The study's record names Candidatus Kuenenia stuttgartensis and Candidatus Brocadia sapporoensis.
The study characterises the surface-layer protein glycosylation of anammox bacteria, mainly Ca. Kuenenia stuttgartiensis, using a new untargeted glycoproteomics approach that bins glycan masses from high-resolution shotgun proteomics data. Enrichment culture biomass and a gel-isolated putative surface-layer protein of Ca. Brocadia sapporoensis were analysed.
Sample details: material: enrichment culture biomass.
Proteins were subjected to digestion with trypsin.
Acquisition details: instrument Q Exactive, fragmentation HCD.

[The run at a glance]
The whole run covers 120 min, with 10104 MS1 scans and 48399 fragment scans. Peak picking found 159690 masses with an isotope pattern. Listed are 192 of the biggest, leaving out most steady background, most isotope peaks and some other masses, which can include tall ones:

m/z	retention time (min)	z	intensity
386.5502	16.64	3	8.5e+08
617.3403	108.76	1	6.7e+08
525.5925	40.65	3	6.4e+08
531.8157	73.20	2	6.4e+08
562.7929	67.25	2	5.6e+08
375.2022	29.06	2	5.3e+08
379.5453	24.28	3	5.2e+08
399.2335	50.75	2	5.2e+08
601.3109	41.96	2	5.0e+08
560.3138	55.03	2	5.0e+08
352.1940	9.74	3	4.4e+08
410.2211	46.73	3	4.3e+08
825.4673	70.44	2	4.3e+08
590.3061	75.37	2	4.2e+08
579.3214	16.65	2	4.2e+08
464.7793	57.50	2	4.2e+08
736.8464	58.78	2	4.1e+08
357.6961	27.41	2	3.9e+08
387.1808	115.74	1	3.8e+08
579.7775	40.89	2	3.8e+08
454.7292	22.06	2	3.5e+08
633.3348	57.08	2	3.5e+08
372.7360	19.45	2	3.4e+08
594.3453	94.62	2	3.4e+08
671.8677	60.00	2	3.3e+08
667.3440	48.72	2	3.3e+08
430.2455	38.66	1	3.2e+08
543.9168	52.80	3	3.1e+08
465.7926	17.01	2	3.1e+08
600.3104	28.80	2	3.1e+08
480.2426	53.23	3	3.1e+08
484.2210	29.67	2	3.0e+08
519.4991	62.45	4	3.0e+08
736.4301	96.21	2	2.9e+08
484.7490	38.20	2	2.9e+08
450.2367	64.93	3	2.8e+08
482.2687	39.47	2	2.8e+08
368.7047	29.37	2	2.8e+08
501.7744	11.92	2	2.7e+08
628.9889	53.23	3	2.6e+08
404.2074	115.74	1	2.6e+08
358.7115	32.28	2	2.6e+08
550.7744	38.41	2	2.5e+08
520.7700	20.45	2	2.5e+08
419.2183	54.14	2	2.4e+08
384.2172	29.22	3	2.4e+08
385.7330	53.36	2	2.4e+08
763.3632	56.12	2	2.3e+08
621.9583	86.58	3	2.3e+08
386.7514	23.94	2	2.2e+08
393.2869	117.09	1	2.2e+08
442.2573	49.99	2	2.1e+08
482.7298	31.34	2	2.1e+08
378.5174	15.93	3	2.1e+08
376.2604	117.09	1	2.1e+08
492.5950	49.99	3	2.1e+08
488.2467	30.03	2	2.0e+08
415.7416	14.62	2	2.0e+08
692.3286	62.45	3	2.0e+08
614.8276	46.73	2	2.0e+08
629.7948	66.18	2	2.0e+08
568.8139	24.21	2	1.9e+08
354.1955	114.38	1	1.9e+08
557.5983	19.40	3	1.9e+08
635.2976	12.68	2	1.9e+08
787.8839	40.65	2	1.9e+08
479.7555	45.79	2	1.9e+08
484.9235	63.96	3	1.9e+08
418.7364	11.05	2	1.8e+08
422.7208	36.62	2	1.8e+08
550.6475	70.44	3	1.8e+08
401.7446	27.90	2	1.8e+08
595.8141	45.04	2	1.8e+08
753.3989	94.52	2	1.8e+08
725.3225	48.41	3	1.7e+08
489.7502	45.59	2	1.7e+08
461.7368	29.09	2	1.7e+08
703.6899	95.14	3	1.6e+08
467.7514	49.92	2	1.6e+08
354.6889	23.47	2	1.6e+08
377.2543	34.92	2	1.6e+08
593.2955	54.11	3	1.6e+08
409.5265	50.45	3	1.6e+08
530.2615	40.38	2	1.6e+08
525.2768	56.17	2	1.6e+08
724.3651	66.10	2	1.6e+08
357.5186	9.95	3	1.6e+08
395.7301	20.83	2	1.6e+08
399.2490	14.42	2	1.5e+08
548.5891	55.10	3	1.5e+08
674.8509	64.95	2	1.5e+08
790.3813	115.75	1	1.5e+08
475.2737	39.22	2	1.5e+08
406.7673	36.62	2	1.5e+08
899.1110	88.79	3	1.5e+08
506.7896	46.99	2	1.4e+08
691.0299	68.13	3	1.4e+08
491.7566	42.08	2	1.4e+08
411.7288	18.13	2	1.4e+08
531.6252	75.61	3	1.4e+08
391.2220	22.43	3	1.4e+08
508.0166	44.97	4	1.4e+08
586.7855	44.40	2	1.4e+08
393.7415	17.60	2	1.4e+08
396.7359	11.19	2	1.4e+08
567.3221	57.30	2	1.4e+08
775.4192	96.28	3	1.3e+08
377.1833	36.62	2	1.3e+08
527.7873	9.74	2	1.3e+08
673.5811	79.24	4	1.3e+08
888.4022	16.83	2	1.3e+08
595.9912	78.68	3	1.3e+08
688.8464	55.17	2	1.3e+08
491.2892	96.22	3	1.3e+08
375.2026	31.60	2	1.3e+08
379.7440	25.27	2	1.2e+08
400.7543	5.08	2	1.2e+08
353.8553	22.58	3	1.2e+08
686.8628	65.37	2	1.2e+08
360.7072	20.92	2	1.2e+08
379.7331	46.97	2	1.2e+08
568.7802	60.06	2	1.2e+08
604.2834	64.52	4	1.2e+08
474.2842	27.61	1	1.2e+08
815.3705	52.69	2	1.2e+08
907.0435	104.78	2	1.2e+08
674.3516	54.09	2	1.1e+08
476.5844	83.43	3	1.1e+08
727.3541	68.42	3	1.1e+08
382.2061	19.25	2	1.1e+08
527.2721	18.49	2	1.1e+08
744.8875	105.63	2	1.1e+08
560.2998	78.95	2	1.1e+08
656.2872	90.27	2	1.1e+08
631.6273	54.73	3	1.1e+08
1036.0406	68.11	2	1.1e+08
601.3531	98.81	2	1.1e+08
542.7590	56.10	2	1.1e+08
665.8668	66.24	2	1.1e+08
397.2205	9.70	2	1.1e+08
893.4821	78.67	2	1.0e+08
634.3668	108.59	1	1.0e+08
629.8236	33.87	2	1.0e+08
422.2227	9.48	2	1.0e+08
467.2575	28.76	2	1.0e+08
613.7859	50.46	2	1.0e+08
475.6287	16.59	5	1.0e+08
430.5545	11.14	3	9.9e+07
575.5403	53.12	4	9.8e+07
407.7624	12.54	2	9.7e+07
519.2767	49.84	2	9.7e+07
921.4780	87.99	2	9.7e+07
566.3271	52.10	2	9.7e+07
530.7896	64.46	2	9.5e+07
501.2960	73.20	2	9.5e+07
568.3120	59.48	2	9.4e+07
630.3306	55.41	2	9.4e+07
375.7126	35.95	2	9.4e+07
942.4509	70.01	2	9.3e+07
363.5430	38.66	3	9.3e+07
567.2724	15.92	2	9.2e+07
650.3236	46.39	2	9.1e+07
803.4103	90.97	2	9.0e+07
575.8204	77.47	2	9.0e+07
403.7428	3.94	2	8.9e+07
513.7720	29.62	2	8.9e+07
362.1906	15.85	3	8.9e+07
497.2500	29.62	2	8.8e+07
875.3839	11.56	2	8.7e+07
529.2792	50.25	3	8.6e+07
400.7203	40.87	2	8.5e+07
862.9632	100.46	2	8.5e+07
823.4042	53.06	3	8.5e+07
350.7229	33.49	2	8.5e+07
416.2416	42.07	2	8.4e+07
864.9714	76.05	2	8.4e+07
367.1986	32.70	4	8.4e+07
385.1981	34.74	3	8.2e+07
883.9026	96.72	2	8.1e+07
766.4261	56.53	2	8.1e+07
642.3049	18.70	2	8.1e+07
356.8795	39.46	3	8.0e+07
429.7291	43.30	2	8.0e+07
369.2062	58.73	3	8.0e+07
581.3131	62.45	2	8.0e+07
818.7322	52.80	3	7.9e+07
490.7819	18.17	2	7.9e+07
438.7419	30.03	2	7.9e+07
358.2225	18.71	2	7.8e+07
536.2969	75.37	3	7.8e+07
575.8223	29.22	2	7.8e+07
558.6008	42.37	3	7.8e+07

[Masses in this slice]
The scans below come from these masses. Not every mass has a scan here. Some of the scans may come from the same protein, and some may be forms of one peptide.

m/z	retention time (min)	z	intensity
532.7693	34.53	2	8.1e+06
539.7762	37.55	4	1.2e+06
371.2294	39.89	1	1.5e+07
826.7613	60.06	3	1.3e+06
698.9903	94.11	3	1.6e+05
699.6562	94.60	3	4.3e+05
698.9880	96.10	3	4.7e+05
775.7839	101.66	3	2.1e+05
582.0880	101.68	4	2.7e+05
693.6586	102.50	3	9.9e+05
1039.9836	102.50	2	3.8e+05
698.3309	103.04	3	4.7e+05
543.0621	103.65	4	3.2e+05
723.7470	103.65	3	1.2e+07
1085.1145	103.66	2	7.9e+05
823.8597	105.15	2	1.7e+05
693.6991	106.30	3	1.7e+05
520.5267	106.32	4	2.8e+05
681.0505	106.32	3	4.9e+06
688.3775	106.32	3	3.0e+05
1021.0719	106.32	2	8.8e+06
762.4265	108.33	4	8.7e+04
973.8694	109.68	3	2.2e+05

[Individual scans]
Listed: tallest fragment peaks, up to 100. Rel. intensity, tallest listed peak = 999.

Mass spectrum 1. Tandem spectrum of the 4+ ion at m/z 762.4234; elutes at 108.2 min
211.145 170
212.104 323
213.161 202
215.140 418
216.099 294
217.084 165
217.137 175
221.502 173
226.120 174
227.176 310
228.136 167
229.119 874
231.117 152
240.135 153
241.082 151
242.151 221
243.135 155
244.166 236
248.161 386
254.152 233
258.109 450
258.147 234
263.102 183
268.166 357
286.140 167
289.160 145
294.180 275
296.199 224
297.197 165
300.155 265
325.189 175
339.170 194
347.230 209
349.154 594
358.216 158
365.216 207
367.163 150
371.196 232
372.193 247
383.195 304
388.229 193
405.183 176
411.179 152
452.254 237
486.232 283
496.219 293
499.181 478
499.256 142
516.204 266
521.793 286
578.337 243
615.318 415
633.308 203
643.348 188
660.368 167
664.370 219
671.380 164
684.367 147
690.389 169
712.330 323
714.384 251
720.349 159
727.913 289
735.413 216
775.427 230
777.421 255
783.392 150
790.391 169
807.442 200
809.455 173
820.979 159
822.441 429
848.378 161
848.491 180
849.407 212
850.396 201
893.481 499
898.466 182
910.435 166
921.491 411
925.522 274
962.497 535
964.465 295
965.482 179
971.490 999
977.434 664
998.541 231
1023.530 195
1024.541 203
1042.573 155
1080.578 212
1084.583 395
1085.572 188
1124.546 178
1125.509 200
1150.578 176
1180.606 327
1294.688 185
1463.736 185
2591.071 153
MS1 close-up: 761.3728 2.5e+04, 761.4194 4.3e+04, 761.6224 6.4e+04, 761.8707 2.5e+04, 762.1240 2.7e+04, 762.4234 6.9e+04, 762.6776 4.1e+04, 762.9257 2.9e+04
Assigned peaks: y2+ = 294.180, y3+ = 365.216, y4+ = 452.254, y5+ = 615.318, y6+ = 714.384, y9+ = 971.490, y10+ = 1084.583, b9+ = 1042.573, b9++ = 521.793, b10++ = 578.337, b13++ = 727.913, b16++ = 848.491, b18++ = 925.522, y11-NH3+ = 1180.606, y22-NH3++ = 1080.578, b4-H2O++ = 248.161, b5-NH3+ = 643.348, b9-H2O+ = 1024.541, internal GPG = 212.104, internal ALG = 242.151, internal ADA = 258.109, internal PLG = 268.166, internal LGD = 286.140, internal LAD = 300.155, internal LGPG = 325.189, internal IFP = 358.216, internal LADA = 371.196, internal PLGD = 383.195
Match: KRDIFPLGDILADALGPGLLGEAVYSAFK
How sure: highly likely, 90%
Other candidates: -

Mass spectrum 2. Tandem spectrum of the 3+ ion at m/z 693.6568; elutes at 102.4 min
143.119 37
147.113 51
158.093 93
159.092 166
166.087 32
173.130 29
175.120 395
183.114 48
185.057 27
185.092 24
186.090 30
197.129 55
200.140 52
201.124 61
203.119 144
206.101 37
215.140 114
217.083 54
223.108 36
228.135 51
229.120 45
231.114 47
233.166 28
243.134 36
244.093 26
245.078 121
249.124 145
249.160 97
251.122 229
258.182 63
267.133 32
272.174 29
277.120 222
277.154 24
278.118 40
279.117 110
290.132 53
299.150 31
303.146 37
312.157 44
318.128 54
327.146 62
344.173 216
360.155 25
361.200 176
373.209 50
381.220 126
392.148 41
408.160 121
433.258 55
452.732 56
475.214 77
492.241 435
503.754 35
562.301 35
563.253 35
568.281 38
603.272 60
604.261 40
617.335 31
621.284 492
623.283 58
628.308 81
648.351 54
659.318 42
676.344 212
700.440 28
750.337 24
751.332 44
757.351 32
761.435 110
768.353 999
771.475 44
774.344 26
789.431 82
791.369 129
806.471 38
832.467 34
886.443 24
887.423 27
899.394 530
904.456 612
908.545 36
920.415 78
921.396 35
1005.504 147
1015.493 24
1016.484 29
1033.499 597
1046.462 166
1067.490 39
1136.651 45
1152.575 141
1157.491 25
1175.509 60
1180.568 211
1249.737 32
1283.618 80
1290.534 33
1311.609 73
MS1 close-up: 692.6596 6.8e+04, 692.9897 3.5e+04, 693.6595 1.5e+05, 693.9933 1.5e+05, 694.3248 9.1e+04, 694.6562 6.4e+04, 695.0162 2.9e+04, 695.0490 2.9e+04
Assigned peaks: y1+ = 175.120, y2+ = 361.200, y3+ = 492.241, y4+ = 621.284, y5+ = 768.353, y6+ = 899.394, y7+ = 1046.462, y8+ = 1175.509, y9+ = 1290.534, b2+ = 277.154, b3+ = 433.258, b4+ = 562.301, b5+ = 676.344, b6+ = 789.431, b7+ = 904.456, b7++ = 452.732, b8+ = 1033.499, b9+ = 1180.568, b10+ = 1311.609, y1-NH3+ = 158.093, y2-NH3+ = 344.173, y3-NH3+ = 475.214, y4-H2O+ = 603.272, y4-NH3+ = 604.261, y5-H2O+ = 750.337, y5-NH3+ = 751.332, y8-H2O+ = 1157.491, b5-NH3+ = 659.318, b7-H2O+ = 886.443, b7-NH3+ = 887.423, b8-H2O+ = 1015.493, a2+ = 249.160, a5+ = 648.351, a6+ = 761.435, a8+ = 1005.504, a9+ = 1152.575, a10+ = 1283.618, internal NL-CO = 200.140, internal LD-CO = 201.124, internal DE-CO = 217.083, internal NL = 228.135, internal LD = 229.120, internal EN = 244.093, internal DE = 245.078, internal EF-CO = 249.124, internal FM-CO = 251.122, internal EF = 277.120, internal FM = 279.117, internal MW-CO = 290.132, internal MW = 318.128, internal DEF = 392.148, internal EFM = 408.160, immonium W = 159.092
Match: LYRENLDEFMFEMWR
How sure: almost certain, 99%
Other candidates: -

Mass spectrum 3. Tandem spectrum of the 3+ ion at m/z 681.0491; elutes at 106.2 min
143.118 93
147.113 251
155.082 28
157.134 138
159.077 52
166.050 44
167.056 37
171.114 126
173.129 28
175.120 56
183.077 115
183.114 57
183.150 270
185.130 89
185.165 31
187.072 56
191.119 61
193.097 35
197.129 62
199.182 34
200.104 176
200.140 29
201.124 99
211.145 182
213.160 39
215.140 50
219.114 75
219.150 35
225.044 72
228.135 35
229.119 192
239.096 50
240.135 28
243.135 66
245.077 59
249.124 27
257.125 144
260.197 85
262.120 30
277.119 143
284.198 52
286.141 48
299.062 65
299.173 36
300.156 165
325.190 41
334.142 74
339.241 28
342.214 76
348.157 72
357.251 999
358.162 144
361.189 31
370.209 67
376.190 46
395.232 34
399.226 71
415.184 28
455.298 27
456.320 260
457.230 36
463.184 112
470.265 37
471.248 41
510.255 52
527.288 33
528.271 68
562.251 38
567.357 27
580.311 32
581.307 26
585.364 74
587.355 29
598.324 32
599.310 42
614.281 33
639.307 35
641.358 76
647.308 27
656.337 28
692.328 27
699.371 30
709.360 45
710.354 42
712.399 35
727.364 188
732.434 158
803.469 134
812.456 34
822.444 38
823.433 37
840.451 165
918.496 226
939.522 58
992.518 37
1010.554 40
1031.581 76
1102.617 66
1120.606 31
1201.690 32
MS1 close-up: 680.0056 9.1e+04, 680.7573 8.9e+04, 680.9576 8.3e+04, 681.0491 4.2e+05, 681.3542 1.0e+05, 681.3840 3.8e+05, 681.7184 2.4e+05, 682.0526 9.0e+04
Assigned peaks: y1+ = 147.113, y2+ = 260.197, y3+ = 357.251, y4+ = 456.320, y5+ = 585.364, y6+ = 732.434, y7+ = 803.469, y8+ = 918.496, y9+ = 1031.581, y10+ = 1102.617, y11+ = 1201.690, b2+ = 200.104, b3+ = 257.125, b4+ = 370.209, b6+ = 598.324, b7+ = 727.364, b8+ = 840.451, b9+ = 939.522, b10+ = 1010.554, y3-H2O+ = 339.241, y5-H2O+ = 567.357, b2-NH3+ = 183.077, b6-H2O+ = 580.311, b7-H2O+ = 709.360, b8-H2O+ = 822.444, a4+ = 342.214, a7+ = 699.371, a8+ = 812.456, internal GI-CO = 143.118, internal AL-CO = 157.134, internal DA-CO = 159.077, internal GI = 171.114, internal PI-CO = 183.150, internal AL = 185.130, internal IV-CO = 185.165, internal DA = 187.072, internal AF-CO = 191.119, internal VP = 197.129, internal LD-CO = 201.124, internal PI = 211.145, internal IV = 213.160, internal EI-CO = 215.140, internal AF = 219.114, internal LD = 229.119, internal EI = 243.135, internal DE = 245.077, internal FE-CO = 249.124, internal FE = 277.119, internal GIL = 284.198, internal QGI = 299.173, internal ALD = 300.156, internal DAF = 334.142, internal AFE = 348.157, internal LDE = 358.162, internal FEV = 376.190, internal GILD = 399.226, internal DEIV = 457.230, internal DAFE = 463.184, internal ILDE = 471.248
Match: AQGILDEIVALDAFEVPIK
How sure: almost certain, 99%
Other candidates: -

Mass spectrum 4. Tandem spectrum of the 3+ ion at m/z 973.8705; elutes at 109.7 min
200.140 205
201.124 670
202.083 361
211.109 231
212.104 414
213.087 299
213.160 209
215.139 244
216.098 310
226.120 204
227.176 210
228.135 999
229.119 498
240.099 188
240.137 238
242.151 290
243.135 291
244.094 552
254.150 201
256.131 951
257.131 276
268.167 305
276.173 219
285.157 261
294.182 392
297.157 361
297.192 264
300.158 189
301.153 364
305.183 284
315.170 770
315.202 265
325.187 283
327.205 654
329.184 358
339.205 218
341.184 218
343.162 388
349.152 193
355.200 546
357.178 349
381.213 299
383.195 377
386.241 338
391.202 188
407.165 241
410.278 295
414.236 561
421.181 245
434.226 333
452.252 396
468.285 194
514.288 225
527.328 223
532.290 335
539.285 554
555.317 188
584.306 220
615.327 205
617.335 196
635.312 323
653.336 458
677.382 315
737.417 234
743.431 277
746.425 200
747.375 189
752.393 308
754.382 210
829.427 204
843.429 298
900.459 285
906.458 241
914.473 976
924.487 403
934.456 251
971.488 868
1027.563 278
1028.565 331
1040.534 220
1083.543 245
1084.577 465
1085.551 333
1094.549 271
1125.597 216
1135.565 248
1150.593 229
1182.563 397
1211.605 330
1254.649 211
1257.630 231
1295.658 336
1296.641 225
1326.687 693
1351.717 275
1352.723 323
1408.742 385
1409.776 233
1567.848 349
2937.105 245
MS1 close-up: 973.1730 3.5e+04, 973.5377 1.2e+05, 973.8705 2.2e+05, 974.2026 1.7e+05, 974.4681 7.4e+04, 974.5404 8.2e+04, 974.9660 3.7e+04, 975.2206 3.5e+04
Assigned peaks: y2+ = 294.182, y4+ = 452.252, y9+ = 971.488, y10+ = 1084.577, y12+ = 1254.649, y13+ = 1351.717, y14+ = 1408.742, b4+ = 532.290, b5++ = 315.170, b8+ = 914.473, b9+ = 1027.563, b9++ = 514.288, b12+ = 1326.687, b15+ = 1567.848, y2-H2O+ = 276.173, b9+ isotope = 1028.565, y13+ isotope = 1352.723
Match: RDIFPLGDILADALGPGLLGEAVYSAFK selected as M+1
How sure: highly likely, 90%
Other candidates: -

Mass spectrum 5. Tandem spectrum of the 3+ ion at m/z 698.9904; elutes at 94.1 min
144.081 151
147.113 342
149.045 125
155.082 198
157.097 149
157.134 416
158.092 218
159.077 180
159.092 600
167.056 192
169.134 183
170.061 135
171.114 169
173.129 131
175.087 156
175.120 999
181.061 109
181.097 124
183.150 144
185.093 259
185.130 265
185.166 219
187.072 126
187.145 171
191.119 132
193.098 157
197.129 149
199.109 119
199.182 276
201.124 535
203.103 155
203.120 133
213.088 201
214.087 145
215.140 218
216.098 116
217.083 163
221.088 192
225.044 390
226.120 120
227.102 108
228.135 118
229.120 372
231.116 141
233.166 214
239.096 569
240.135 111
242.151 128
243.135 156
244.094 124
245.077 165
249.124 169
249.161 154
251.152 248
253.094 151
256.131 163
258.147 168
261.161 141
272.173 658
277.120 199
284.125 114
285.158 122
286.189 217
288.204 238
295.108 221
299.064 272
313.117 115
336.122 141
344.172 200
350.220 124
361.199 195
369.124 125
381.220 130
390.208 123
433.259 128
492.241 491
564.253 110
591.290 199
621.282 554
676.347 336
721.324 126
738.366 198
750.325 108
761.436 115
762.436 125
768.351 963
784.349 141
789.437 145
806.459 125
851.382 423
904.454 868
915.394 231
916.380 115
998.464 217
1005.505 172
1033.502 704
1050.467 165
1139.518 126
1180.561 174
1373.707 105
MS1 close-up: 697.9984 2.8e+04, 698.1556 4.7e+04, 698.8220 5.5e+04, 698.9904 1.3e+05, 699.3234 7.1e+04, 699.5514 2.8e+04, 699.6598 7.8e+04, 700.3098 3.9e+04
Against scan 2, this peptide measures about 16.00 Da heavier. Shared peaks include that scan's b7+, b8+, b9+, y1+, y2+, y3+, y4+ and y5+. Shifted by that mass: scan 2's y6+ to 915.394.
Assigned peaks: y1+ = 175.120, y2+ = 361.199, y3+ = 492.241, y4+ = 621.282, y5+ = 768.351, y6+ = 915.394, b3+ = 433.259, b5+ = 676.347, b6+ = 789.437, b7+ = 904.454, b8+ = 1033.502, b9+ = 1180.561, y1-NH3+ = 158.092, y2-NH3+ = 344.172, y7-CH4SO+ = 998.464, a2+ = 249.161, a6+ = 761.436, a8+ = 1005.505, immonium W = 159.092
Match: LYRENLDEFM[Oxidation]FEMWR
How sure: almost certain, 99%
Other candidates: -

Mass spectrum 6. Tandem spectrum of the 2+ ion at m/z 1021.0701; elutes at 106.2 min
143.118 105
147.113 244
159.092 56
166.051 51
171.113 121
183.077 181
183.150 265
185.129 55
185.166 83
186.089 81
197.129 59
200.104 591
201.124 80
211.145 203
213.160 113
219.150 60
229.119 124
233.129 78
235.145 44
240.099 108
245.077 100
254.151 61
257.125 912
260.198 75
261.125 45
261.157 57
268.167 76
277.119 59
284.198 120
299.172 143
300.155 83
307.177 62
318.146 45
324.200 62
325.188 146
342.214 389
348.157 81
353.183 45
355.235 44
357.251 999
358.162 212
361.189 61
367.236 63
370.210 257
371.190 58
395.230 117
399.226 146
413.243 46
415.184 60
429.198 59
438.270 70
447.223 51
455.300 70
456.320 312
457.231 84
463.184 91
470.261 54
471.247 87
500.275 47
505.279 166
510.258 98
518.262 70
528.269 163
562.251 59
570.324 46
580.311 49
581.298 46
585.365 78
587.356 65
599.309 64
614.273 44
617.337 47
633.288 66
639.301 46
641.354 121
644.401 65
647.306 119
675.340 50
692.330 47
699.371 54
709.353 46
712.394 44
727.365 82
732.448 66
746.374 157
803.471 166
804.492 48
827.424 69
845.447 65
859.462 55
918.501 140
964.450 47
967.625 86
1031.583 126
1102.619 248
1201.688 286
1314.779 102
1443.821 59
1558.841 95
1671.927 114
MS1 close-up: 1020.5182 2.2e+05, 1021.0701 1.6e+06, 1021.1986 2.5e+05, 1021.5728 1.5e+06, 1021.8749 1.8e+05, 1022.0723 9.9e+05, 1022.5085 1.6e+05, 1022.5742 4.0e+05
The same neutral mass as scan 3, at another charge and at about the same time. Shared peaks include that scan's y3+, y4+, y5+, y7+, y8+, y9+, y10+ and y11+.
Assigned peaks: y1+ = 147.113, y2+ = 260.198, y3+ = 357.251, y4+ = 456.320, y5+ = 585.365, y7+ = 803.471, y8+ = 918.501, y9+ = 1031.583, y10+ = 1102.619, y11+ = 1201.688, y12+ = 1314.779, y13+ = 1443.821, y14+ = 1558.841, y15+ = 1671.927, b2+ = 200.104, b3+ = 257.125, b4+ = 370.210, b7+ = 727.365, b2-NH3+ = 183.077, b3-NH3+ = 240.099, b4-NH3+ = 353.183, b6-H2O+ = 580.311, b6-NH3+ = 581.298, b7-H2O+ = 709.353, a4+ = 342.214, a7+ = 699.371, internal GI-CO = 143.118, internal GI = 171.113, internal PI-CO = 183.150, internal AL = 185.129, internal IV-CO = 185.166, internal QG = 186.089, internal VP = 197.129, internal LD-CO = 201.124, internal PI = 211.145, internal IV = 213.160, internal LD = 229.119, internal DE = 245.077, internal FE = 277.119, internal GIL = 284.198, internal QGI = 299.172, internal ALD = 300.155, internal AFE = 348.157, internal LDE = 358.162, internal GILD = 399.226, internal EIVA = 413.243, internal LDAF = 447.223, internal DEIV = 457.231, internal DAFE = 463.184, internal ILDE = 471.247
Match: AQGILDEIVALDAFEVPIK
How sure: almost certain, 99%
Other candidates: -

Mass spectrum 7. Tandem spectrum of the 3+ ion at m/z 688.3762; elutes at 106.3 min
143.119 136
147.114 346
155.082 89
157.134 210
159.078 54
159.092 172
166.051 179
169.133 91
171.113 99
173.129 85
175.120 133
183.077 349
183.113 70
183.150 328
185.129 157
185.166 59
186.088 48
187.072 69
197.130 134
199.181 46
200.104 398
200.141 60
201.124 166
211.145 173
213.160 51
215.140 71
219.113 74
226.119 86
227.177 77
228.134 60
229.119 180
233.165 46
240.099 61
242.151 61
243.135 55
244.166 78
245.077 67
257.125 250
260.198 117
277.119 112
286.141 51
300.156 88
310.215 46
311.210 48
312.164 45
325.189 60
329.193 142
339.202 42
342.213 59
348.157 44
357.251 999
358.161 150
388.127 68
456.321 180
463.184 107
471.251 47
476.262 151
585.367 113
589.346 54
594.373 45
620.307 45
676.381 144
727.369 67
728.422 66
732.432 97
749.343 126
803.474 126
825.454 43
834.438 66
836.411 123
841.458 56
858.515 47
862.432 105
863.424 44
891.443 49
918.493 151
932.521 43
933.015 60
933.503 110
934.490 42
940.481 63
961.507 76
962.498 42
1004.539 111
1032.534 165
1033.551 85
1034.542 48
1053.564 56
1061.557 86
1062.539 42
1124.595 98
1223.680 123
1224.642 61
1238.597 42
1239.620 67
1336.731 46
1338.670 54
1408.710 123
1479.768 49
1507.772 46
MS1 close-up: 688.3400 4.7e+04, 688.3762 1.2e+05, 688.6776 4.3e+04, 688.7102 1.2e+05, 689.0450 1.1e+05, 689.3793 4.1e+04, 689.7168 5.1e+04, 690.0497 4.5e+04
Compared with scan 6, the neutral mass is about 21.98 Da heavier. Recurring here: that scan's b3+, y1+, y2+, y3+, y4+, y5+, y7+ and y8+. Shifted by that mass: that scan's b7+ to 749.343.
Assigned peaks: y1+ = 147.114, y2+ = 260.198, y3+ = 357.251, y4+ = 456.321, y5+ = 585.367, y6+ = 732.432, y7+ = 803.474, y8+ = 918.493, y17++ = 932.521, b2+ = 200.104, b3+ = 257.125, b6+ = 620.307, b7+ = 749.343, b8+ = 862.432, b9+ = 961.507, b10+ = 1032.534, b2-NH3+ = 183.077, b3-NH3+ = 240.099, a8+ = 834.438, a9+ = 933.503, a10+ = 1004.539, internal ALD = 300.156, internal VPI = 310.215, internal AFE = 348.157, internal DAFE = 463.184, y17++ isotope = 933.015
Match: AQGILDEIVALDAFEVPIK + a sodium ion in place of a proton (+21.982 Da) (site open)
How sure: highly likely, 90%
Other candidates: -

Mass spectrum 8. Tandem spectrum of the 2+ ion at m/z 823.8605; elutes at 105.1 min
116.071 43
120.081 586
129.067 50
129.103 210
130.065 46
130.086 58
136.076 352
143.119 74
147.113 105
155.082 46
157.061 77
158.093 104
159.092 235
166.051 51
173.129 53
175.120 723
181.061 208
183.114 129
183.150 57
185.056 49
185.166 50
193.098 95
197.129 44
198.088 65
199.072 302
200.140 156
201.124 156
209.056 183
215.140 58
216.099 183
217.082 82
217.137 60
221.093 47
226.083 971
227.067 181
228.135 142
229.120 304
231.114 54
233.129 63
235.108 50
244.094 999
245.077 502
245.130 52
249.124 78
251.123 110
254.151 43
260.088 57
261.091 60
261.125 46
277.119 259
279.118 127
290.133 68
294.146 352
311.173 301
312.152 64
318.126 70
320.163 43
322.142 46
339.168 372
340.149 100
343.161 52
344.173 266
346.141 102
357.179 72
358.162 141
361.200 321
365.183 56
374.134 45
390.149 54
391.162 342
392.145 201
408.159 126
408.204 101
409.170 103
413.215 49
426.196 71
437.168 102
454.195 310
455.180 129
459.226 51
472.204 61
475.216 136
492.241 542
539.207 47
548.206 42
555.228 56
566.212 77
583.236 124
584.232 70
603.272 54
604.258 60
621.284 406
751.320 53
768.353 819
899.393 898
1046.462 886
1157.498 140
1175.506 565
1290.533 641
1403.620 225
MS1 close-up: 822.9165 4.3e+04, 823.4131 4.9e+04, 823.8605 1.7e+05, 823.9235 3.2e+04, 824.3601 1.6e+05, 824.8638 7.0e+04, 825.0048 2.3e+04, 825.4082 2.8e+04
Compared with scan 2, this peptide measures about 432.24 Da lighter. The peaks in common include that scan's y2+, y3+, y4+, y5+, y6+, y7+, y8+ and y9+. Moved by the same mass: that scan's b6+ to 357.179 (b3+ here), b7+ to 472.204 (b4+ here).
Assigned peaks: y1+ = 175.120, y2+ = 361.200, y3+ = 492.241, y4+ = 621.284, y5+ = 768.353, y6+ = 899.393, y7+ = 1046.462, y8+ = 1175.506, y9+ = 1290.533, y10+ = 1403.620, b2+ = 244.094, b3+ = 357.179, b4+ = 472.204, y1-NH3+ = 158.093, y2-NH3+ = 344.173, y3-NH3+ = 475.216, y4-H2O+ = 603.272, y4-NH3+ = 604.258, y5-NH3+ = 751.320, y8-H2O+ = 1157.498, b2-H2O+ = 226.083, b2-NH3+ = 227.067, b3-H2O+ = 339.168, b3-NH3+ = 340.149, b4-H2O+ = 454.195, b4-NH3+ = 455.180, b5-H2O+ = 583.236, a2+ = 216.099, internal NL-CO = 200.140, internal LD-CO = 201.124, internal DE-CO = 217.082, internal NL = 228.135, internal LD = 229.120, internal DE = 245.077, internal EF-CO = 249.124, internal FM-CO = 251.123, internal EM = 261.091, internal EF = 277.119, internal FM = 279.118, internal MW-CO = 290.133, internal MW = 318.126, internal NLD = 343.161, internal LDE = 358.162, internal DEF-H2O = 374.134, internal EFM-H2O = 390.149, internal DEF = 392.145, internal EFM = 408.159, internal EFMF = 555.228, immonium F = 120.081, immonium W = 159.092
Match: ENLDEFMFEMWR
How sure: almost certain, 99%
Other candidates: -

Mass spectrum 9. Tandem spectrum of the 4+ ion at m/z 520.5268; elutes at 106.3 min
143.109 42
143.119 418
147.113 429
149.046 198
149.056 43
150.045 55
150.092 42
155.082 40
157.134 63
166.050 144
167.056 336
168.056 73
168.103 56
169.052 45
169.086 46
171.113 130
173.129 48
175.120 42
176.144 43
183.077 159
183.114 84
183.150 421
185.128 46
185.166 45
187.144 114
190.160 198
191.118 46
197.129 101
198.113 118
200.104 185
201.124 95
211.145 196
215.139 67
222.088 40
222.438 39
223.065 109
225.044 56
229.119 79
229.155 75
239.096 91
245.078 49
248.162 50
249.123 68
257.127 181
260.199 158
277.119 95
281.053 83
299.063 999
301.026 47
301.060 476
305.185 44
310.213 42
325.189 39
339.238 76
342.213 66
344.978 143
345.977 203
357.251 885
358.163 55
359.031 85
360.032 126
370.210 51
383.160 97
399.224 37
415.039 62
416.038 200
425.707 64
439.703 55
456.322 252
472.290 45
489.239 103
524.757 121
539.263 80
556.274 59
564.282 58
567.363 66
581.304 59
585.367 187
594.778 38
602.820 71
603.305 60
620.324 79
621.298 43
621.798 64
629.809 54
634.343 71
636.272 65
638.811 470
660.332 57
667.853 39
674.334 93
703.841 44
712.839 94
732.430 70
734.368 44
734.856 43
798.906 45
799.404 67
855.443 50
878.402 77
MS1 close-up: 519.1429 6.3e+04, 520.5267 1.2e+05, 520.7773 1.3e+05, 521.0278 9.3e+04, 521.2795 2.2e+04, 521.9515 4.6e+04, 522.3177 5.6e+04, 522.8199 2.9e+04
Against scan 6, the neutral mass is about 37.95 Da heavier. Recurring here: scan 6's b2+, b3+, b4+, y1+, y2+, y3+, y4+ and y5+.
Assigned peaks: y1+ = 147.113, y2+ = 260.199, y3+ = 357.251, y4+ = 456.322, y5+ = 585.367, y6+ = 732.430, y14++ = 798.906, y15++ = 855.443, b2+ = 200.104, b3+ = 257.127, b4+ = 370.210, b6+ = 636.272, b8+ = 878.402, y3-H2O+ = 339.238, b2-NH3+ = 183.077, a4+ = 342.213, internal VPI = 310.213, internal VALD = 399.224, y14++ isotope = 799.404
Match: AQGILDEIVALDAFEVPIK plus a potassium ion in place of a proton (+37.956 Da), site not determined
How sure: highly likely, 90%
Other candidates: -

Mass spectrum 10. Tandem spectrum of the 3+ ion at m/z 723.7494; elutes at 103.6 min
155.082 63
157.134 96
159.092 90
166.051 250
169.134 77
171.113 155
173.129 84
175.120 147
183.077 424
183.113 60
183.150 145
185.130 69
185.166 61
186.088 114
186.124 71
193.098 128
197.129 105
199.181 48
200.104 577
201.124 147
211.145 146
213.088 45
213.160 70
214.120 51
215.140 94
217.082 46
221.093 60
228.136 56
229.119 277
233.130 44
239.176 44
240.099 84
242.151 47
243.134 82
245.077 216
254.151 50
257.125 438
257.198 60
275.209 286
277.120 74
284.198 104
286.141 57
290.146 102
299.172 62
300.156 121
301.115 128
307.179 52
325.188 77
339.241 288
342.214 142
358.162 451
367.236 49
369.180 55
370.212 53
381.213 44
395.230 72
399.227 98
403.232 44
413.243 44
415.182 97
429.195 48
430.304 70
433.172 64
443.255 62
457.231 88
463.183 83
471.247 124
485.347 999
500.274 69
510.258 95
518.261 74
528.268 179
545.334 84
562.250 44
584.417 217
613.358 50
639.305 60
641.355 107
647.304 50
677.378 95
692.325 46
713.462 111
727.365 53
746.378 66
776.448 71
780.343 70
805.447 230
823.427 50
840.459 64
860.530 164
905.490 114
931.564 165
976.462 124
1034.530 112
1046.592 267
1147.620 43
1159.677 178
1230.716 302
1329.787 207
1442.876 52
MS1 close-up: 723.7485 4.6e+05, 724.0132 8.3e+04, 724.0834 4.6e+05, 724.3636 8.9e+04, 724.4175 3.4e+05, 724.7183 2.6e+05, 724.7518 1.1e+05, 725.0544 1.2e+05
Relative to scan 6, the neutral mass is about 128.10 Da heavier. The peaks in common include scan 6's b2+, b3+, b4+ and b7+. Moved by the same mass: that scan's y1+ to 275.209 (y2+ here), y3+ to 485.347 (y4+ here), y4+ to 584.417 (y5+ here), y5+ to 713.462 (y6+ here), y7+ to 931.564 (y8+ here).
Assigned peaks: y2+ = 275.209, y4+ = 485.347, y5+ = 584.417, y6+ = 713.462, y7+ = 860.530, y8+ = 931.564, y9+ = 1046.592, y10+ = 1159.677, y11+ = 1230.716, y12+ = 1329.787, y13+ = 1442.876, b2+ = 200.104, b3+ = 257.125, b4+ = 370.212, b7+ = 727.365, b8+ = 840.459, y2-H2O+ = 257.198, y5-NH3++ = 284.198, b2-NH3+ = 183.077, b3-NH3+ = 240.099, b8-NH3+ = 823.427, a4+ = 342.214, internal QGI = 299.172, internal ALD = 300.156, internal PIK = 339.241, internal LDE = 358.162, internal GILD = 399.227, internal EIVA = 413.243, internal DEIV = 457.231, internal DAFE = 463.183, internal ILDE = 471.247
Match: AQGILDEIVALDAFEVPIKK
How sure: almost certain, 99%
Other candidates: -

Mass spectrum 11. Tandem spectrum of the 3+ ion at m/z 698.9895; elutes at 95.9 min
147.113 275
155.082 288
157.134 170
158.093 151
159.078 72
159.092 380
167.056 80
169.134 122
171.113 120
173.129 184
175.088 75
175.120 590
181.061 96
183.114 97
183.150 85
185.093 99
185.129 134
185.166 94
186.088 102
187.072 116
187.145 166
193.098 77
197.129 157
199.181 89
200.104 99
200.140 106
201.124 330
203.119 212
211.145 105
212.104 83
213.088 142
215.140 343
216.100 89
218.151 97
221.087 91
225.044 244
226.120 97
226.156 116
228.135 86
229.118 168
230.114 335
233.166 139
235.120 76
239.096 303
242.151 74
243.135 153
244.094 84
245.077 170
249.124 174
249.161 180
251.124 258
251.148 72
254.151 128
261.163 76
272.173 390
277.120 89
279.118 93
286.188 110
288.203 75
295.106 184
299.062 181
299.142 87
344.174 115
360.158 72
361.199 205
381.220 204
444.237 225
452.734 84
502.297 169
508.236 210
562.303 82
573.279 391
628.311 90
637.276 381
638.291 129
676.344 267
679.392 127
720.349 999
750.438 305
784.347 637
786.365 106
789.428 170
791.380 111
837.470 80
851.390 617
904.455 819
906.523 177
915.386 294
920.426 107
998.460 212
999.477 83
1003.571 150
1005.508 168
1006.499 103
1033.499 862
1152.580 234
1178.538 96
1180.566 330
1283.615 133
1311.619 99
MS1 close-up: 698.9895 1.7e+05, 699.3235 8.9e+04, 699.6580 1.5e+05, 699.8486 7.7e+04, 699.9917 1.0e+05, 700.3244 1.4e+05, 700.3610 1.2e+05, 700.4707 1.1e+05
The same precursor as scan 5, but 2 min later. A modification may sit on another residue here, which would move the fragments between the two sites. The peaks in common include scan 5's b5+, b6+, b7+, b8+, b9+, y1+, y2+ and y6+.
Assigned peaks: y1+ = 175.120, y2+ = 361.199, y3+ = 508.236, y4+ = 637.276, y5+ = 784.347, y6+ = 915.386, b4+ = 562.303, b5+ = 676.344, b6+ = 789.428, b7+ = 904.455, b7++ = 452.734, b8+ = 1033.499, b9+ = 1180.566, b10+ = 1311.619, y1-NH3+ = 158.093, y2-NH3+ = 344.174, y3-CH4SO+ = 444.237, y4-CH4SO+ = 573.279, y5-CH4SO+ = 720.349, y6-CH4SO+ = 851.390, y7-CH4SO+ = 998.460, a2+ = 249.161, a8+ = 1005.508, a9+ = 1152.580, a10+ = 1283.615, immonium W = 159.092
Match: LYRENLDEFMFEM[Oxidation]WR
How sure: almost certain, 99%
Other candidates: -

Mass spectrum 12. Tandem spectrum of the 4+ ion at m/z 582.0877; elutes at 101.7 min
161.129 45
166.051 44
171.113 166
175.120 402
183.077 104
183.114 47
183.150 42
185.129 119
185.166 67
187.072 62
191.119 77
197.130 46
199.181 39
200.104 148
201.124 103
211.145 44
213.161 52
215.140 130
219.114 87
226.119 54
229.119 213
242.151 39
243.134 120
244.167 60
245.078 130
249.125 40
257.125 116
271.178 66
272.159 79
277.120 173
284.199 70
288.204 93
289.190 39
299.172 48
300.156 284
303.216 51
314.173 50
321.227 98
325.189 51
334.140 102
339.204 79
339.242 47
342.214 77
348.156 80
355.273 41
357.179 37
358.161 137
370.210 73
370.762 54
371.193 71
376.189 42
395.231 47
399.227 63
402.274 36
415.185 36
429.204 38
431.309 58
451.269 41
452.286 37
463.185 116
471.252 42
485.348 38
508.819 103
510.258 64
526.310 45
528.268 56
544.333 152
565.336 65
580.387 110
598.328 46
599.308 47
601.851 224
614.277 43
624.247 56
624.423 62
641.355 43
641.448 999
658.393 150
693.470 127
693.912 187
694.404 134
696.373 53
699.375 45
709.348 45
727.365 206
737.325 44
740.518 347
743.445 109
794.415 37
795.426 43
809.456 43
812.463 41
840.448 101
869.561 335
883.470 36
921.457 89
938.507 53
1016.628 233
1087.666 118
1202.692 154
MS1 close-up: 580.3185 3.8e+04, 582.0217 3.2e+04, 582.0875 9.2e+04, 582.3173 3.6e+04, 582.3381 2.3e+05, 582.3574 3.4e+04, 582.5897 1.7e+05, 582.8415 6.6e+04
Compared with scan 10, this peptide measures about 156.10 Da heavier. Recurring here: scan 10's b2+, b3+, b4+, b7+ and b8+. Moved by the same mass: scan 10's y2+ to 431.309 (y3+ here), y4+ to 641.448 (y5+ here), y5+ to 740.518 (y6+ here), y6+ to 869.561 (y7+ here), y7+ to 1016.628 (y8+ here).
Assigned peaks: y1+ = 175.120, y2+ = 303.216, y3+ = 431.309, y5+ = 641.448, y5++ = 321.227, y6+ = 740.518, y6++ = 370.762, y7+ = 869.561, y8+ = 1016.628, y8++ = 508.819, y9+ = 1087.666, y9++ = 544.333, y10+ = 1202.692, y10++ = 601.851, y11++ = 658.393, y12++ = 693.912, y13++ = 743.445, b2+ = 200.104, b3+ = 257.125, b4+ = 370.210, b6+ = 598.328, b7+ = 727.365, b8+ = 840.448, y5-NH3+ = 624.423, b2-NH3+ = 183.077, b7-H2O+ = 709.348, a4+ = 342.214, a7+ = 699.375, internal GI = 171.113, internal PI-CO = 183.150, internal AL = 185.129, internal IV-CO = 185.166, internal DA = 187.072, internal AF-CO = 191.119, internal VP = 197.130, internal LD-CO = 201.124, internal PI = 211.145, internal IV = 213.161, internal EI-CO = 215.140, internal AF = 219.114, internal LD = 229.119, internal EI = 243.134, internal DE = 245.078, internal FE-CO = 249.125, internal FE = 277.120, internal GIL = 284.199, internal QGI = 299.172, internal ALD = 300.156, internal DAF = 334.140, internal PIK = 339.242, internal AFE = 348.156, internal LDE = 358.161, internal ALDA = 371.193, internal FEV = 376.189, internal GILD = 399.227, internal DAFE = 463.185
Match: AQGILDEIVALDAFEVPIKKR
How sure: almost certain, 99%
Other candidates: -

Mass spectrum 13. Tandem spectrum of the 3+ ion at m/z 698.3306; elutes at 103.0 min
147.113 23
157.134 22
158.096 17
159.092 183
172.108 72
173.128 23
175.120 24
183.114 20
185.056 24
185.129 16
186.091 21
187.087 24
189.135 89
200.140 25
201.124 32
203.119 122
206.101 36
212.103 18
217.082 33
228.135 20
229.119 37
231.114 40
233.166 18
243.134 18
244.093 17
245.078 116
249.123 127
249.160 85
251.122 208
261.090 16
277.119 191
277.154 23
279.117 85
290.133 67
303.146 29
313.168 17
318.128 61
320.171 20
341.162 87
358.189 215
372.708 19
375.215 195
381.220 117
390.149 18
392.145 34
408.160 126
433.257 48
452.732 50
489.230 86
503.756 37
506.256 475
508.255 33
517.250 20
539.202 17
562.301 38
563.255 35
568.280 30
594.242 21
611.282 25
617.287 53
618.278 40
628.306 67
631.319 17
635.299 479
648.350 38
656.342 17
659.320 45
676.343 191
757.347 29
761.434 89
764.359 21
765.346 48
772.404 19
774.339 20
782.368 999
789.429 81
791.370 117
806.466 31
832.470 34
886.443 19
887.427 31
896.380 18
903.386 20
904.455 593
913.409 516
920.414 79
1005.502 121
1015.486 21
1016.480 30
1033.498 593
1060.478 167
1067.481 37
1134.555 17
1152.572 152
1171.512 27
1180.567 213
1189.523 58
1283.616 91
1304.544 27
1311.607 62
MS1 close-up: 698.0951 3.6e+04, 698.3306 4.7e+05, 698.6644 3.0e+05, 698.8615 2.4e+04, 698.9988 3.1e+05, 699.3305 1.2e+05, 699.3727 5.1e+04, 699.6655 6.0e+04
Relative to scan 2, this peptide measures about 14.02 Da heavier. The peaks in common include that scan's b4+, b5+, b6+, b7+, b7++, b8+, b9+ and b10+. Moved by the same mass: that scan's y1+ to 189.135, y2+ to 375.215, y3+ to 506.256, y4+ to 635.299, y5+ to 782.368.
Assigned peaks: y1+ = 189.135, y2+ = 375.215, y3+ = 506.256, y4+ = 635.299, y5+ = 782.368, y6+ = 913.409, y7+ = 1060.478, y8+ = 1189.523, y9+ = 1304.544, b2+ = 277.154, b3+ = 433.257, b4+ = 562.301, b5+ = 676.343, b6+ = 789.429, b7+ = 904.455, b7++ = 452.732, b8+ = 1033.498, b8++ = 517.250, b9+ = 1180.567, b10+ = 1311.607, y1-NH3+ = 172.108, y2-NH3+ = 358.189, y3-NH3+ = 489.230, y4-H2O+ = 617.287, y4-NH3+ = 618.278, y5-H2O+ = 764.359, y5-NH3+ = 765.346, y6-NH3+ = 896.380, y8-H2O+ = 1171.512, b5-NH3+ = 659.320, b6-NH3+ = 772.404, b7-H2O+ = 886.443, b7-NH3+ = 887.427, b8-H2O+ = 1015.486, b8-NH3+ = 1016.480, a2+ = 249.160, a5+ = 648.350, a6+ = 761.434, a8+ = 1005.502, a9+ = 1152.572, a10+ = 1283.616, internal NL-CO = 200.140, internal LD-CO = 201.124, internal DE-CO = 217.082, internal NL = 228.135, internal LD = 229.119, internal EN = 244.093, internal DE = 245.078, internal EF-CO = 249.123, internal FM-CO = 251.122, internal EM = 261.090, internal EF = 277.119, internal FM = 279.117, internal MW-CO = 290.133, internal MW = 318.128, internal YR = 320.171, internal EFM-H2O = 390.149, internal DEF = 392.145, internal EFM = 408.160, internal MFEM = 539.202, internal YREN = 563.255, internal FEMW = 594.242, immonium W = 159.092
Match: LYRENLDEFMFEMWR[Methyl]
How sure: highly likely, 90%
Other candidates: -

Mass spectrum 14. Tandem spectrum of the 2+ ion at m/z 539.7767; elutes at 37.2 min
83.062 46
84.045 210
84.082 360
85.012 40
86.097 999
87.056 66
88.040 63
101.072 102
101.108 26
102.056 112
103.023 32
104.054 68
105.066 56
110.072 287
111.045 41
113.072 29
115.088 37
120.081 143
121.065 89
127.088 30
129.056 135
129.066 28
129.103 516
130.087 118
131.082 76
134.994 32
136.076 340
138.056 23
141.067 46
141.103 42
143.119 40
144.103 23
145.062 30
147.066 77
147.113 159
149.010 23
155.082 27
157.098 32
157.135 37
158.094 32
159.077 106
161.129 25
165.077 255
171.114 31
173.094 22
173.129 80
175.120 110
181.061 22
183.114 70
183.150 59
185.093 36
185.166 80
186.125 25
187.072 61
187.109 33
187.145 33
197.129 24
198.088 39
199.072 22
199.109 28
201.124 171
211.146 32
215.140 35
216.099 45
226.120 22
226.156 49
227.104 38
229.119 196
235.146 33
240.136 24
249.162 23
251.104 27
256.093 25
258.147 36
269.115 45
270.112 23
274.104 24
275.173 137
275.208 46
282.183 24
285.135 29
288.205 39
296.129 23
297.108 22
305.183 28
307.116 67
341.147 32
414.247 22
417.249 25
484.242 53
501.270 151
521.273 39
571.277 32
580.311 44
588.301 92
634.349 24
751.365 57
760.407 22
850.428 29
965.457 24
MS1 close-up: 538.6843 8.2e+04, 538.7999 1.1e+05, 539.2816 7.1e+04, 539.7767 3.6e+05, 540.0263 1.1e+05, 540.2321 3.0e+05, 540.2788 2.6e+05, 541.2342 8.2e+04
Assigned peaks: none
Match: no confident match

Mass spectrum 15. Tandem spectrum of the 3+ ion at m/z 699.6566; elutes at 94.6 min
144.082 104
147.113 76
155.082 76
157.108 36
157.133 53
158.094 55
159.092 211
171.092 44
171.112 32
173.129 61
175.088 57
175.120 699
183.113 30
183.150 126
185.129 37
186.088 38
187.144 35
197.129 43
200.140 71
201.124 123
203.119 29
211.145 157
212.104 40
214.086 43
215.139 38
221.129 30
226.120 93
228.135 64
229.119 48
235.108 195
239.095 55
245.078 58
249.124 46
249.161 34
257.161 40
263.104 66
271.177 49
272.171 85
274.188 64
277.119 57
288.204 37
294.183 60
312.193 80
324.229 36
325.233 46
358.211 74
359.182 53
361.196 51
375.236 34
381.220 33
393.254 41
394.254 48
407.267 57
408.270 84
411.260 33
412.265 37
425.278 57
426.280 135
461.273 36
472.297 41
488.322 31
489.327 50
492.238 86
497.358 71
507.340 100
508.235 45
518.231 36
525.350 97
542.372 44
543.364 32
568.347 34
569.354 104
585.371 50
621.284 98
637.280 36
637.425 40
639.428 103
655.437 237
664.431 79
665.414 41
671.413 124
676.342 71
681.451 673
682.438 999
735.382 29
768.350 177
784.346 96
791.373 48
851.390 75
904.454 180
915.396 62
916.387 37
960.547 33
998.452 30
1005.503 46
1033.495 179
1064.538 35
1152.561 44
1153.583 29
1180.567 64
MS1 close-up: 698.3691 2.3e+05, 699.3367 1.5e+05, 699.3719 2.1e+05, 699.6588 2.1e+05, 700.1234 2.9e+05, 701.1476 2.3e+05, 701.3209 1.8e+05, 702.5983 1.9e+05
Assigned peaks: y1+ = 175.120, y2+ = 361.196, y3+ = 492.238, y4+ = 621.284, y5+ = 768.350, y6+ = 915.396, b5+ = 676.342, b7+ = 904.454, b8+ = 1033.495, b9+ = 1180.567, y1-H2O+ = 157.108, y1-NH3+ = 158.094, y6-CH4SO+ = 851.390, y7-CH4SO+ = 998.452, a2+ = 249.161, a8+ = 1005.503, immonium W = 159.092
Match: LYRENLDEFM[Oxidation]FEMWR selected as M+2
How sure: highly likely, 95%
Other candidates: -

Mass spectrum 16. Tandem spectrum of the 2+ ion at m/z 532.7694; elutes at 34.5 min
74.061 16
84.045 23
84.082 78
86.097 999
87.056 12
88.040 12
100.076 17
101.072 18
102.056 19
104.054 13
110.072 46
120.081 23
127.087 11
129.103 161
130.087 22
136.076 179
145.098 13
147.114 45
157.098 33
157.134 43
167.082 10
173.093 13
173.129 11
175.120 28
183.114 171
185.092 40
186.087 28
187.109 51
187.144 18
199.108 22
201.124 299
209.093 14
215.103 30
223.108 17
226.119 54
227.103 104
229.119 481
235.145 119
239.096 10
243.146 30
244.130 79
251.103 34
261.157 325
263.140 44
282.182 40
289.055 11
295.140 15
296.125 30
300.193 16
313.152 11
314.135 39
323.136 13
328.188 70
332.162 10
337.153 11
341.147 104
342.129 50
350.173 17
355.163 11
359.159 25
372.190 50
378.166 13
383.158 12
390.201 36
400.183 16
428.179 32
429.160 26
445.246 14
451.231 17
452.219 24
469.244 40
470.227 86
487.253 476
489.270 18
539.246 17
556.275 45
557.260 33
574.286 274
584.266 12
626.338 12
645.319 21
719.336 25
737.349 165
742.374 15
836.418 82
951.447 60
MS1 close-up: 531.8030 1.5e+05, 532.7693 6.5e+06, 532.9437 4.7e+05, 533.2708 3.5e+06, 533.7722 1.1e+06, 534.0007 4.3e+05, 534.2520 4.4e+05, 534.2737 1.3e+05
Assigned peaks: y1+ = 147.114, y2+ = 261.157, y3+ = 390.201, y4+ = 487.253, y4++ = 244.130, y5+ = 574.286, y6+ = 737.349, y7+ = 836.418, y8+ = 951.447, b2+ = 229.119, b3+ = 328.188, y1-H2O+ = 129.103, y1-NH3+ = 130.087, y2-H2O+ = 243.146, y3-H2O+ = 372.190, y4-H2O+ = 469.244, y4-NH3+ = 470.227, y5-H2O+ = 556.275, y5-NH3+ = 557.260, y6-H2O+ = 719.336, a2+ = 201.124, a3+ = 300.193, internal SP-CO = 157.098, internal SP-H2O = 167.082, internal SP = 185.092, internal DV-CO = 187.109, internal PE-CO = 199.108, internal PE-H2O = 209.093, internal DV = 215.103, internal YS-CO = 223.108, internal PE = 227.103, internal VY-CO = 235.145, internal YS = 251.103, internal VY = 263.140, internal SPE-H2O = 296.125, internal SPE = 314.135, internal PEN-H2O = 323.136, internal VYS-H2O = 332.162, internal PEN = 341.147, internal VYS = 350.173, internal DVY = 378.166, internal SPEN = 428.179, immonium E-H2O = 84.045, immonium K-NH3 = 84.082, immonium L/I = 86.097, immonium N = 87.056, immonium D = 88.040, immonium E = 102.056, immonium Y = 136.076
Match: LDVYSPENK
How sure: almost certain, 99%
Other candidates: -

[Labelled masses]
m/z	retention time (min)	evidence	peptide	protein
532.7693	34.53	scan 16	LDVYSPENK	hao
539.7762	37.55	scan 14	no label	-
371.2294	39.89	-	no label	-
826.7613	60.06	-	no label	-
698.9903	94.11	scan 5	LYRENLDEFM[Oxidation]FEMWR	hao
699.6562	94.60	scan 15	LYRENLDEFM[Oxidation]FEMWR selected as M+2	hao
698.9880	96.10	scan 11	LYRENLDEFMFEM[Oxidation]WR	hao
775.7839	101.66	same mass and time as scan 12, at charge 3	AQGILDEIVALDAFEVPIKKR	hao
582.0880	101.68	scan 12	AQGILDEIVALDAFEVPIKKR	hao
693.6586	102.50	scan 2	LYRENLDEFMFEMWR	hao
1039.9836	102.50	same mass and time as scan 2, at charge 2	LYRENLDEFMFEMWR	hao
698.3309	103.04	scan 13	LYRENLDEFMFEMWR[Methyl]	hao
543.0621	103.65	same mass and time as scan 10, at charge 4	AQGILDEIVALDAFEVPIKK	hao
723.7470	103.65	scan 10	AQGILDEIVALDAFEVPIKK	hao
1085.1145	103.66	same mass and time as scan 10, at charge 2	AQGILDEIVALDAFEVPIKK	hao
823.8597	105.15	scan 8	ENLDEFMFEMWR	hao
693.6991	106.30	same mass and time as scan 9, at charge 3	AQGILDEIVALDAFEVPIK, carrying a potassium ion in place of a proton (+37.956 Da) at an undetermined site	hao
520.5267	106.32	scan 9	AQGILDEIVALDAFEVPIK with a potassium ion in place of a proton (+37.956 Da); the site is not settled	hao
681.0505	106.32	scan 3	AQGILDEIVALDAFEVPIK	hao
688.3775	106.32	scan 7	AQGILDEIVALDAFEVPIK + a sodium ion in place of a proton (+21.982 Da) (site open)	hao
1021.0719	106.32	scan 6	AQGILDEIVALDAFEVPIK	hao
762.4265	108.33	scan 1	KRDIFPLGDILADALGPGLLGEAVYSAFK	hao
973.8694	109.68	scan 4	RDIFPLGDILADALGPGLLGEAVYSAFK selected as M+1	hao

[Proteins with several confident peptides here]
- Scans 1, 2, 3, 4, 5, 6, 7, 8, 9, 10, 11, 12, 13, 15 and 16: 8 peptides of Putative hydroxylamine oxidoreductase hao (hao, Q1Q5N7, Kuenenia stuttgartiensis). These scans cover residues 363-371, 392-406 and 411-458 of its 584 residues.